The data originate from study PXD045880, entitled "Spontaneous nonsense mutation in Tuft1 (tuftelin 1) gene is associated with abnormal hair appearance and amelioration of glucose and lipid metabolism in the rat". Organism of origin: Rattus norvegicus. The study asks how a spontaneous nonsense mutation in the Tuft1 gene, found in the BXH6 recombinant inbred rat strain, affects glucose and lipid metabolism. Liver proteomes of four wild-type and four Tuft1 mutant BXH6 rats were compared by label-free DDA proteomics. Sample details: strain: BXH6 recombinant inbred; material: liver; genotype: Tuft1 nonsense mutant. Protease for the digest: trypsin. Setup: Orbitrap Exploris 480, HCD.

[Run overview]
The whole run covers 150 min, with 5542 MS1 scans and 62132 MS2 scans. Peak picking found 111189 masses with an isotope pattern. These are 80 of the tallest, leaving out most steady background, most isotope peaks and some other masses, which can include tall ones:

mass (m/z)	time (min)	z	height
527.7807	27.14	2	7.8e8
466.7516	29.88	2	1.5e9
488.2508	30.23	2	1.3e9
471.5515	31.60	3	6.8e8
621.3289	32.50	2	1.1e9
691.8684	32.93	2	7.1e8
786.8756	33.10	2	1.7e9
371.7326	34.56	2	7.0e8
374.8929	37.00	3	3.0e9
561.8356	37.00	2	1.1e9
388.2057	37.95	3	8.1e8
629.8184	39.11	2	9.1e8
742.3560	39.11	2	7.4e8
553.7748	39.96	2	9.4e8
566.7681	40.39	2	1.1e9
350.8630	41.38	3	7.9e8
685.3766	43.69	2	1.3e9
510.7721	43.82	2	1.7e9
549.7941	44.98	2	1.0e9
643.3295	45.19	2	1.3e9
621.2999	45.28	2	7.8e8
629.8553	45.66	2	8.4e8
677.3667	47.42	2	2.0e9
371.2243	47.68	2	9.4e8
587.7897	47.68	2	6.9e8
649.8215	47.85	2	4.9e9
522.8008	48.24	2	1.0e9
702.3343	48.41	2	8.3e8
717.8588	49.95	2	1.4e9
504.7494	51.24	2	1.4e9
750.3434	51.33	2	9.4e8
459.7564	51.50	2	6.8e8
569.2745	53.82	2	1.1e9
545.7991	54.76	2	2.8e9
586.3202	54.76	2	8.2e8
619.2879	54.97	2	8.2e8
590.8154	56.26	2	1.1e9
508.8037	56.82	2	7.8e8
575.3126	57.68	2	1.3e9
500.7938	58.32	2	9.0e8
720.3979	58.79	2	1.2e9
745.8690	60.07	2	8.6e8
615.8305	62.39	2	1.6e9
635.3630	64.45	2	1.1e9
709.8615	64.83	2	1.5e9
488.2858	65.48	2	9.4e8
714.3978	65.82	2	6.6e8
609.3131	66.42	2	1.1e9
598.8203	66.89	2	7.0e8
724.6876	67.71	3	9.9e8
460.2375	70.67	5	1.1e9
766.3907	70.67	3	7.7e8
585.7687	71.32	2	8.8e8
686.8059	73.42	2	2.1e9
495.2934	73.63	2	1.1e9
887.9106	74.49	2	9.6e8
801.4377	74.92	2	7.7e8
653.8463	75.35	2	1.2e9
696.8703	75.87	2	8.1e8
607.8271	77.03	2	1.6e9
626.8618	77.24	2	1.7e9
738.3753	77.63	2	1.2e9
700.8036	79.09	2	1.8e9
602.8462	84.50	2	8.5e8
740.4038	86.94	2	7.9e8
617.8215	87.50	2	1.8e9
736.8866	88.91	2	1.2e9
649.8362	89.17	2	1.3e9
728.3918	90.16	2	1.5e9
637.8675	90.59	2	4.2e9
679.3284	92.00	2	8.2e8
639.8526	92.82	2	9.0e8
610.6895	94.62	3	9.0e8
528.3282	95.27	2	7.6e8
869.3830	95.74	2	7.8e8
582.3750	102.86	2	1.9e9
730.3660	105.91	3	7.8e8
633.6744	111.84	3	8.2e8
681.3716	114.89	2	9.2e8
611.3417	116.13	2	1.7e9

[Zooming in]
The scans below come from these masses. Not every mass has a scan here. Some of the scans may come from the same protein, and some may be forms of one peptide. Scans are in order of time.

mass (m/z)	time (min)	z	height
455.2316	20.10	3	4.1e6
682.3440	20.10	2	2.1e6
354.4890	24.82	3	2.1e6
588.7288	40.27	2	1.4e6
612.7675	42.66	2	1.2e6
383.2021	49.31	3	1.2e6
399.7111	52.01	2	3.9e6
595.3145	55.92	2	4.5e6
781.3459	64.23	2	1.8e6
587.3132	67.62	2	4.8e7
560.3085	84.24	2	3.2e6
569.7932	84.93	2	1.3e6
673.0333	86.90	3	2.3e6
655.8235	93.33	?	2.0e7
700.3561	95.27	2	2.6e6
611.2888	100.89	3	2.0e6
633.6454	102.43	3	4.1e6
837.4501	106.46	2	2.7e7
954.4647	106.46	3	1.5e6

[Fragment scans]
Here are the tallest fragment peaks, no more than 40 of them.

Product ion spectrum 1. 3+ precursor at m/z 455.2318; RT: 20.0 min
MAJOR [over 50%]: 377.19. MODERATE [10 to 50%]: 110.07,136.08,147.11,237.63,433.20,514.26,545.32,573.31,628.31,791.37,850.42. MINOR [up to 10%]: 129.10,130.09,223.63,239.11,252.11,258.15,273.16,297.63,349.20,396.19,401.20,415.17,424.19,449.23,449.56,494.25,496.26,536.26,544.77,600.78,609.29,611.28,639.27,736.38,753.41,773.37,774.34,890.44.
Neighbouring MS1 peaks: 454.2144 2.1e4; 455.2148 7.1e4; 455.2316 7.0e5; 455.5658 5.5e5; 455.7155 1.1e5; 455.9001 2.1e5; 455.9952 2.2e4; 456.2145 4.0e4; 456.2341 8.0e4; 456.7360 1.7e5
Possible peptides:
- RGYPVYNHTEK | 99%
From: Glycine N-acyltransferase-like protein (Glyatl1, B1H250)
Annotation:
147.11 → y1 +K
514.26 → y4 +HTE
628.31 → y5 +N
791.37 → y6 +Y
396.19 → y6^2
890.44 → y7 +V
377.19 → b3 +RGY
237.63 → b4^2 +P
573.31 → b5 +V
736.38 → b6 +Y
850.42 → b7 +N
494.25 → b8^2 +H
544.77 → b9^2 +T
609.29 → b10^2 +E
129.10 → y1-18
130.09 → y1-17
258.15 → y2-18
496.26 → y4-18
611.28 → y5-17
773.37 → y6-18
774.34 → y6-17
349.20 → a3
545.32 → a5
449.23 → p-18^3
449.56 → p-17^3
239.11 → internal HT
252.11 → internal NH
415.17 → internal YNH
110.07 → imm(H)
136.08 → imm(Y)

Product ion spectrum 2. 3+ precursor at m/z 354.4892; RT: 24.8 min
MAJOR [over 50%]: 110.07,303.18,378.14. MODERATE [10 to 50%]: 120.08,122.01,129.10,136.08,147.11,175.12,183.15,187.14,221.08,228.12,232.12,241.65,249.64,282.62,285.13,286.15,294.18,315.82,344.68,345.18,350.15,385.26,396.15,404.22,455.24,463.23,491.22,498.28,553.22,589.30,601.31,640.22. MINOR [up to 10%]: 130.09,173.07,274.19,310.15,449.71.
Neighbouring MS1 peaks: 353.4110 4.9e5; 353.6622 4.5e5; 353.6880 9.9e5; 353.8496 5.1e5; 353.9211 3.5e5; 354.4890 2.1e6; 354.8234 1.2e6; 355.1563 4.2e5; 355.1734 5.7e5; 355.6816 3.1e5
Possible peptides:
- EEHLC(mmts)TQR | 99%
From: Tropomyosin alpha-3 chain (Tpm3, Q63610)
Annotation:
175.12 → y1 +R
303.18 → y2 +Q
404.22 → y3 +T
553.22 → y4 +C(mmts)
396.15 → b3 +EEH
286.15 → y2-17
378.14 → b3-18
491.22 → b4-18
640.22 → b5-18
110.07 → imm(H)

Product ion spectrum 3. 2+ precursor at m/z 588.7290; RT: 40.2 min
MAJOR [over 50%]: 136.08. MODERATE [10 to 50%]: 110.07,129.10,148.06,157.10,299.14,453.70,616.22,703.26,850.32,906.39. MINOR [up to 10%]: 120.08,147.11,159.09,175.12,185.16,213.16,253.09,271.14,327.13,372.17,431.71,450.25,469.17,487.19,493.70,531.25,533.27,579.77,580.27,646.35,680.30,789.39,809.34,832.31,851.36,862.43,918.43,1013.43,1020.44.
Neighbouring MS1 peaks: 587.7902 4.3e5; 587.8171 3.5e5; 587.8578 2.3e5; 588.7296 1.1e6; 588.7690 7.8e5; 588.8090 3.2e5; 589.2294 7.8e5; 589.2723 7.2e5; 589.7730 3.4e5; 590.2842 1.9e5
Possible peptides:
- YYFSHDTDE | 95%
From: Ubiquitin-like modifier activating enzyme 6 (Uba6, A0ABK0LTY5)
Annotation:
148.06 → y1 +E
616.22 → y5
703.26 → y6 +S
850.32 → y7 +F
327.13 → b2 +YY
832.31 → y7-18
299.14 → a2
253.09 → internal HD
372.17 → internal FSH
469.17 → internal HDTD
487.19 → internal FSHD
110.07 → imm(H)
120.08 → imm(F)
136.08 → imm(Y)

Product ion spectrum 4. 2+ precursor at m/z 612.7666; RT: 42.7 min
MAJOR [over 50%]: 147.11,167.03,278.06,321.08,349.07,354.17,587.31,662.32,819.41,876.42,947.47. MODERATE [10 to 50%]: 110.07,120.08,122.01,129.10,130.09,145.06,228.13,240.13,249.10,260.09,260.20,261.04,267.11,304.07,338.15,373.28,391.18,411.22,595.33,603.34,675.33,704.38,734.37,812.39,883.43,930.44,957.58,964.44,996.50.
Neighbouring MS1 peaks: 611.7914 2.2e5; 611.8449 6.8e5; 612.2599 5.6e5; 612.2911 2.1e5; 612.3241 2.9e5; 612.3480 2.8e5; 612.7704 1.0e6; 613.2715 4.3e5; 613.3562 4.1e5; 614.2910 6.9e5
Possible peptides:
- C(mmts)QQDSDELLK | 99%
From: Ubiquitin-like modifier activating enzyme 6 (Uba6, A0ABK0LTY5)
Annotation:
147.11 → y1 +K
260.20 → y2 +L
373.28 → y3 +L
704.38 → y6 +SDE
819.41 → y7 +D
947.47 → y8 +Q
278.06 → b2 +C(mmts)Q
129.10 → y1-18
130.09 → y1-17
930.44 → y8-17
261.04 → b2-17
122.01 → a1
Likely also present: AGVLAHLEEER, charge 2, m/z 612.32; its peaks: b3 228.13, y5 675.33, y6 812.39, y7 883.43

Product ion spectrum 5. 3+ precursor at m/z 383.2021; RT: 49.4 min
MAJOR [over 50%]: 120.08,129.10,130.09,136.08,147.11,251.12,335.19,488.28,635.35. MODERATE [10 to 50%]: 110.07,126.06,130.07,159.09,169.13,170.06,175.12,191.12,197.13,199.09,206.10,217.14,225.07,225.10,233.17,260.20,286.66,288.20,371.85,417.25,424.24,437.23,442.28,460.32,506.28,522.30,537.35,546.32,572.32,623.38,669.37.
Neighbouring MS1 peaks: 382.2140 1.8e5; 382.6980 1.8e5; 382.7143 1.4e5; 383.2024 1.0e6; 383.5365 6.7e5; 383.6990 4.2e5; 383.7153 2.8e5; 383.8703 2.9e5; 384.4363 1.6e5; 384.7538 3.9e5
Possible peptides:
- NWSHYSLLK | 99%
From: Phosphatidate cytidylyltransferase, mitochondrial (Tamm41, D3ZKT0)
Annotation:
147.11 → y1 +K
260.20 → y2 +L
460.32 → y4 +SL
623.38 → y5 +Y
424.24 → y7^2 +SH
129.10 → y1-18
130.09 → y1-17
110.07 → imm(H)
136.08 → imm(Y)
159.09 → imm(W)

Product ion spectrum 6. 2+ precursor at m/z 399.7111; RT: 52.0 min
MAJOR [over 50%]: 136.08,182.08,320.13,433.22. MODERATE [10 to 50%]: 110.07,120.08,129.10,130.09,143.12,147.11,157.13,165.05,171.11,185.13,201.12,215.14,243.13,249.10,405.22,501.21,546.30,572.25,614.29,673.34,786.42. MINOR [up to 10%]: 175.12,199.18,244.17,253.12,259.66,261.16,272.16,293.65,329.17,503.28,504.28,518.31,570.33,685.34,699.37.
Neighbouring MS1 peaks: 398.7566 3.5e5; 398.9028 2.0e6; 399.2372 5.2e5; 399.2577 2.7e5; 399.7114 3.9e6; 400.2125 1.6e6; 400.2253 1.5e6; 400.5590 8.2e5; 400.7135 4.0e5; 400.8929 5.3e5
Possible peptides:
- AIESHNK | 40%
From: E3 SUMO-protein ligase NSE2 (Nsmce2, Q4V8A0), if the peptide is right
Annotation:
147.11 → y1 +K
261.16 → y2 +N
614.29 → y5 +ESH
185.13 → b2 +AI
129.10 → y1-18
130.09 → y1-17
157.13 → a2
110.07 → imm(H)

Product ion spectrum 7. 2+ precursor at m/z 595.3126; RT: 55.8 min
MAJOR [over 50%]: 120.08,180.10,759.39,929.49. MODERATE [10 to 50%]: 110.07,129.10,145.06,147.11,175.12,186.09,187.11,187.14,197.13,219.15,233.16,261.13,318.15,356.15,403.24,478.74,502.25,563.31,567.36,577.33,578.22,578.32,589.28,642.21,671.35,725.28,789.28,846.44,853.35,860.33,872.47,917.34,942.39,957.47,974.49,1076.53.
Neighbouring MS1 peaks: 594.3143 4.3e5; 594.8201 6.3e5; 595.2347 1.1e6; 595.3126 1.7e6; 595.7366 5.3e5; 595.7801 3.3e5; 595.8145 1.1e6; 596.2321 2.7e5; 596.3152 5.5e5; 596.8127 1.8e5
Possible peptides:
- IM(ox)GLGLSPEEK | 99%
From: Apoptosis-inducing factor 1, mitochondrial (Aifm1, Q9JM53)
Annotation:
147.11 → y1 +K
502.25 → y4 +PEE
589.28 → y5 +S
759.39 → y7 +GL
872.47 → y8 +L
929.49 → y9 +G
1076.53 → y10 +M(ox)
261.13 → b2 +IM(ox)
318.15 → b3 +G
129.10 → y1-18
197.13 → b2-64
563.31 → p-64^2

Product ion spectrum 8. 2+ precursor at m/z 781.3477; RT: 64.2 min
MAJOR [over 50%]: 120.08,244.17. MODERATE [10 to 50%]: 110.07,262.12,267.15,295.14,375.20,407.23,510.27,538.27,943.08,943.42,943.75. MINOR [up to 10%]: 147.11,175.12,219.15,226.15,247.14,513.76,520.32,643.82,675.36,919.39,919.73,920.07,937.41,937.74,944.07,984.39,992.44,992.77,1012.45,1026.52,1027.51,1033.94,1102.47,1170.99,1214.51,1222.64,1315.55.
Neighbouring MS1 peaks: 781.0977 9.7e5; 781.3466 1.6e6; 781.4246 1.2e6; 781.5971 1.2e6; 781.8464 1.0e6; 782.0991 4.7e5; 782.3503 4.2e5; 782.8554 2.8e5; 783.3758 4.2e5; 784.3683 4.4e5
Possible peptides:
- VFTSDSDASGWAYR | 90%
From: Zinc finger CCCH-type containing 7B (Zc3h7b, A0ABK0L6W0)
Annotation:
175.12 → y1 +R
1012.45 → y9
1214.51 → y11 +SD
1315.55 → y12 +T
247.14 → b2 +VF
219.15 → a2
120.08 → imm(F)

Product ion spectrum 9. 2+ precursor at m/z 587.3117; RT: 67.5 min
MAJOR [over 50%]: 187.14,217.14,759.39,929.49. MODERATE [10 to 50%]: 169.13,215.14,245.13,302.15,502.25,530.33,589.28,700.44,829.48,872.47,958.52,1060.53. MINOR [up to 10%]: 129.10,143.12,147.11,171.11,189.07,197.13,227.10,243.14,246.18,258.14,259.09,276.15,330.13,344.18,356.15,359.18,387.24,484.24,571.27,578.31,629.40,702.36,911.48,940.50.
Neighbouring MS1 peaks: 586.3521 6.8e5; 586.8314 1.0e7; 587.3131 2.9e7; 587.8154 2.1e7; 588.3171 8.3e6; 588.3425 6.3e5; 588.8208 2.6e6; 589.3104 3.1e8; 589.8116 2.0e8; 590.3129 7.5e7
Relative to scan 7, this peptide measures about 16.00 Da lighter. The peaks in common include that scan's y1, y4, y5, y7, y8 and y9. Shifted by that mass: that scan's b2 to 245.13, b3 to 302.15, y10 to 1060.53.
Possible peptides:
- IMGLGLSPEEK | 99%
From: Apoptosis-inducing factor 1, mitochondrial (Aifm1, Q9JM53)
Annotation:
147.11 → y1 +K
276.15 → y2 +E
502.25 → y4 +PE
589.28 → y5 +S
702.36 → y6 +L
759.39 → y7 +G
872.47 → y8 +L
929.49 → y9 +G
1060.53 → y10 +M
245.13 → b2 +IM
302.15 → b3 +G
129.10 → y1-18
258.14 → y2-18
484.24 → y4-18
571.27 → y5-18
911.48 → y9-18
217.14 → a2
578.31 → p-18^2
143.12 → internal GL-28
171.11 → internal GL
189.07 → internal MG
227.10 → internal PE
259.09 → internal EE
356.15 → internal PEE
359.18 → internal MGLG
Likely also present: TLEEAVGNIVK, charge 2, m/z 586.83; its peaks: b2 215.14, y2 246.18, b3 344.18, y5 530.33, y6 629.40, y7 700.44, y8 829.48, y9 958.52

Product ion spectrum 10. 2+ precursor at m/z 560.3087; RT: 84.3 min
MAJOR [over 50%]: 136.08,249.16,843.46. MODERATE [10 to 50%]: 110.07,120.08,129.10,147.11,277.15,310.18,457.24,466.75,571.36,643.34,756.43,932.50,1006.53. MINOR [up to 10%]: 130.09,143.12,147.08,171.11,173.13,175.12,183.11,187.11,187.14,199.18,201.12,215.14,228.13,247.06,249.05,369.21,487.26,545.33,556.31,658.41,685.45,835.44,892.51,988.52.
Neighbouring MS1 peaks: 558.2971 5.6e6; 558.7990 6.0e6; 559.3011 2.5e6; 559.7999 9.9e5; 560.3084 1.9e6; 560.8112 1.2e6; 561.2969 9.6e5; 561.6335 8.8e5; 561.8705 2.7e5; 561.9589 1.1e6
Possible peptides:
- LYSLSVFYK | 99%
From: Synaptobrevin homolog YKT6 (Ykt6, Q5EGY4)
Annotation:
147.11 → y1 +K
310.18 → y2 +Y
457.24 → y3 +F
556.31 → y4 +V
643.34 → y5 +S
756.43 → y6 +L
843.46 → y7 +S
1006.53 → y8 +Y
277.15 → b2 +LY
129.10 → y1-18
130.09 → y1-17
988.52 → y8-18
249.16 → a2
173.13 → internal SL-28
183.11 → internal SL-18
187.11 → internal SV
201.12 → internal SL
120.08 → imm(F)
136.08 → imm(Y)

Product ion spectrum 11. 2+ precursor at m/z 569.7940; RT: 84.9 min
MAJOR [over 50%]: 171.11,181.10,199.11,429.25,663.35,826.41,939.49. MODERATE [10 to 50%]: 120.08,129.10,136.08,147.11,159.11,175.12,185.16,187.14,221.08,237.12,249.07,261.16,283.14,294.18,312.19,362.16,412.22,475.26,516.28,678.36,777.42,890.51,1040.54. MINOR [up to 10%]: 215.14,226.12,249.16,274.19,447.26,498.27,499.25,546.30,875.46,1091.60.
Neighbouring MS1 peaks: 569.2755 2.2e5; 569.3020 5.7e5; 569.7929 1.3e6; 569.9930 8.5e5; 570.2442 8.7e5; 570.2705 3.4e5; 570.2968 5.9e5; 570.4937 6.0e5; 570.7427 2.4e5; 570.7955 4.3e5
Possible peptides:
- C(mmts)VLVFEQVR | 99%
From: Sterol O-acyltransferase 2 (Soat2, Q7TQM4)
Annotation:
175.12 → y1 +R
274.19 → y2 +V
678.36 → y5 +FEQ
777.42 → y6 +V
890.51 → y7 +L
249.07 → b2 +C(mmts)V
362.16 → b3 +L
221.08 → a2
120.08 → imm(F)

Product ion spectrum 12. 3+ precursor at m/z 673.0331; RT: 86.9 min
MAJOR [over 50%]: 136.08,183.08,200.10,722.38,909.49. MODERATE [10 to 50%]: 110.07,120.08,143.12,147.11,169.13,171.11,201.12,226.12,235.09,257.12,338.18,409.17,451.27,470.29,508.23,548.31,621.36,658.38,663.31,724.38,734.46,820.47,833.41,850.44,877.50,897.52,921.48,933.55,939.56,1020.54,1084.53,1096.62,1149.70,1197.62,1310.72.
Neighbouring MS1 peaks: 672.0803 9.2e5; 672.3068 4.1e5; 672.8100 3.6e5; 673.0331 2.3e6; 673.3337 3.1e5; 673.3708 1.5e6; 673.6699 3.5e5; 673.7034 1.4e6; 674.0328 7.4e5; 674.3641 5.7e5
Possible peptides:
- AQGLISHIIYAQTLVM(ox)DK | 99%
From: Glycine N-acyltransferase-like protein (Glyatl1, B1H250)
Annotation:
147.11 → y1 +K
409.17 → y3 +M(ox)D
722.38 → y6 +TLV
850.44 → y7 +Q
921.48 → y8 +A
1084.53 → y9 +Y
1197.62 → y10 +I
724.38 → y12^2 +HI
909.49 → y16^2
200.10 → b2 +AQ
257.12 → b3 +G
820.47 → b8
933.55 → b9 +I
1096.62 → b10 +Y
658.38 → y6-64
833.41 → y7-17
1020.54 → y9-64
183.08 → b2-17
143.12 → internal GL-28
171.11 → internal GL
201.12 → internal IS
338.18 → internal ISH
451.27 → internal LISH
110.07 → imm(H)
136.08 → imm(Y)

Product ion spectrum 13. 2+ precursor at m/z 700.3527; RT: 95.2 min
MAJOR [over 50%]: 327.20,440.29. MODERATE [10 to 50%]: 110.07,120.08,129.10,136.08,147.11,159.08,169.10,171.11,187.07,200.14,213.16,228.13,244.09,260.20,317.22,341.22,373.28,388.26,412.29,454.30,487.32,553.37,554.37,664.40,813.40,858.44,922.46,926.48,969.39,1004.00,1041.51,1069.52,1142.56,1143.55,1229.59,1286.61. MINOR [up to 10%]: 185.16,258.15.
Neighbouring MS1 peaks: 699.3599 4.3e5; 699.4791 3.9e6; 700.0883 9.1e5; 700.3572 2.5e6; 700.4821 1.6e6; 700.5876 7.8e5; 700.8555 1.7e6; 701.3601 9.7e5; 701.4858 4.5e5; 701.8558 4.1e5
Possible peptides:
- LGSTDLC(mmts)YIAAVK | 99%
From: Endoplasmic reticulum transmembrane helix translocase (Atp13a1, A6KAB6)
Annotation:
147.11 → y1 +K
317.22 → y3 +AV
388.26 → y4 +A
664.40 → y6 +YI
813.40 → y7 +C(mmts)
926.48 → y8 +L
1041.51 → y9 +D
1142.56 → y10 +T
1229.59 → y11 +S
1286.61 → y12 +G
171.11 → b2 +LG
258.15 → b3 +S
129.10 → y1-18
136.08 → imm(Y)

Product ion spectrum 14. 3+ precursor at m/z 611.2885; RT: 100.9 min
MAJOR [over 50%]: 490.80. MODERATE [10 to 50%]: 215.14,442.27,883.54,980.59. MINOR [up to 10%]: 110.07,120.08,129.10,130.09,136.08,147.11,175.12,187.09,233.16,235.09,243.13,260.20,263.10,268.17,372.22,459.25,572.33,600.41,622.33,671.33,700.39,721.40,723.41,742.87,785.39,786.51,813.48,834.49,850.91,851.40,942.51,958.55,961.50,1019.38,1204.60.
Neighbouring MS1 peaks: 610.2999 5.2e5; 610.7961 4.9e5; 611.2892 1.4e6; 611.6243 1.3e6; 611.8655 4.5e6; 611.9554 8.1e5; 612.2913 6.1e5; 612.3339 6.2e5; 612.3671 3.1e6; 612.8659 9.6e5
Possible peptides:
- MMLDHC(mmts)LELQLFHR | 99%
From: Spectrin alpha chain, non-erythrocytic 1 (Sptan1, P16086)
Annotation:
175.12 → y1 +R
459.25 → y3 +FH
572.33 → y4 +L
700.39 → y5 +Q
813.48 → y6 +L
942.51 → y7 +E
1204.60 → y9 +C(mmts)L
671.33 → y10^2 +H
785.39 → y12^2 +LD
850.91 → y13^2 +M
1019.38 → b8
235.09 → a2
110.07 → imm(H)
120.08 → imm(F)

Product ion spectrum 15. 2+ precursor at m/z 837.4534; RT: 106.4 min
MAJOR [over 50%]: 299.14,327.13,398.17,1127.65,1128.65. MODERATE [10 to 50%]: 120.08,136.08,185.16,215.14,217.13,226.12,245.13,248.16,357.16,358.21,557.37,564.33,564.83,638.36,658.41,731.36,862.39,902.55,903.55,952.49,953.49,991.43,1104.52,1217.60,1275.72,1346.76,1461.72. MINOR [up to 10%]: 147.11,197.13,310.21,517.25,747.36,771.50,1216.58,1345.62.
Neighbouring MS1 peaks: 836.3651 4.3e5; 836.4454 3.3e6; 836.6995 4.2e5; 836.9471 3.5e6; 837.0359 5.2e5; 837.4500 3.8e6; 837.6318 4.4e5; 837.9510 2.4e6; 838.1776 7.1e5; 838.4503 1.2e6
Possible peptides:
- LVPFLLEDTENLDR | 90%
From: Glycine N-acyltransferase-like protein (Glyatl1, B1H250)
Annotation:
747.36 → y6
862.39 → y7 +D
991.43 → y8 +E
1104.52 → y9 +L
1217.60 → y10 +L
1461.72 → y12 +PF
731.36 → y12^2
310.21 → b3 +LVP
185.16 → a2
120.08 → imm(F)

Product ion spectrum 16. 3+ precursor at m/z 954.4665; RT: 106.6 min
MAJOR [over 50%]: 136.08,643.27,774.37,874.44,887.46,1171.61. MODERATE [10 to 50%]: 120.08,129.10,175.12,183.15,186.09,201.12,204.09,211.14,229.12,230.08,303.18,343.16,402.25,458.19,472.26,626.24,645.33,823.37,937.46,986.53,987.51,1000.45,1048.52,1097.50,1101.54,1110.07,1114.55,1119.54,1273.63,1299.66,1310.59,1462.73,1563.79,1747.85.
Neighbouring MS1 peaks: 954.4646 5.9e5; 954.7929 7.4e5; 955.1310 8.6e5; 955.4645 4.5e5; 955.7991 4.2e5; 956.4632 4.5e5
Possible peptides:
- DINDNAPIFNPSTYQGQVLENEVGAR | 99%
From: Cadherin-1 (Cdh1, Q9R0T4)
Annotation:
175.12 → y1 +R
303.18 → y3 +GA
402.25 → y4 +V
645.33 → y6 +NE
774.37 → y7 +E
887.46 → y8 +L
986.53 → y9 +V
1171.61 → y11 +GQ
1299.66 → y12 +Q
1462.73 → y13 +Y
1563.79 → y14 +T
1747.85 → y16 +PS
874.44 → y16^2
1110.07 → y20^2
229.12 → b2 +DI
343.16 → b3 +N
458.19 → b4 +D
643.27 → b6 +NA
1101.54 → y20-17^2
626.24 → b6-17
1097.50 → b10-17
201.12 → a2
183.15 → internal PI-28
186.09 → internal NA
211.14 → internal PI
230.08 → internal ND
472.26 → internal PIFN
120.08 → imm(F)
136.08 → imm(Y)

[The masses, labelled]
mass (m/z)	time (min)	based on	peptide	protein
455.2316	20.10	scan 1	RGYPVYNHTEK	Glyatl1
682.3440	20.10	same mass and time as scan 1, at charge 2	RGYPVYNHTEK	Glyatl1
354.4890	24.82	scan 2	EEHLC(mmts)TQR	Tpm3
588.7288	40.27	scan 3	YYFSHDTDE	Uba6
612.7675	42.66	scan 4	C(mmts)QQDSDELLK	Uba6
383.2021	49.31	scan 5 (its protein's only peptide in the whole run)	NWSHYSLLK	Tamm41 (rests on one peptide)
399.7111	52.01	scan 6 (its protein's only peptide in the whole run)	AIESHNK (only a guess)	Nsmce2, if the peptide is right (rests on one peptide)
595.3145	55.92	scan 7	IM(ox)GLGLSPEEK	Aifm1
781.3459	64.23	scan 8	VFTSDSDASGWAYR	Zc3h7b
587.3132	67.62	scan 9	IMGLGLSPEEK	Aifm1
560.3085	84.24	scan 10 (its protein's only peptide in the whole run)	LYSLSVFYK	Ykt6 (rests on one peptide)
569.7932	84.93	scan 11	C(mmts)VLVFEQVR	Soat2
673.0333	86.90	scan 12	AQGLISHIIYAQTLVM(ox)DK	Glyatl1
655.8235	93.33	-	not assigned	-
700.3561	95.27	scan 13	LGSTDLC(mmts)YIAAVK	Atp13a1
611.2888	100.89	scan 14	MMLDHC(mmts)LELQLFHR	Sptan1
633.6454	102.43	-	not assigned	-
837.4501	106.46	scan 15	LVPFLLEDTENLDR	Glyatl1
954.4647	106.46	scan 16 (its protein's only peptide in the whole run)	DINDNAPIFNPSTYQGQVLENEVGAR	Cdh1 (rests on one peptide)

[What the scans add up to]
- Scans 1, 12 and 15: 3 peptides of Glycine N-acyltransferase-like protein (Glyatl1, B1H250). These scans cover residues 142-155 and 239-267 of its 296 residues.
- Scans 3 and 4: 2 peptides of Ubiquitin-like modifier activating enzyme 6 (Uba6, A0ABK0LTY5). These scans cover residues 611-620 and 1309-1317 of its 1317 residues.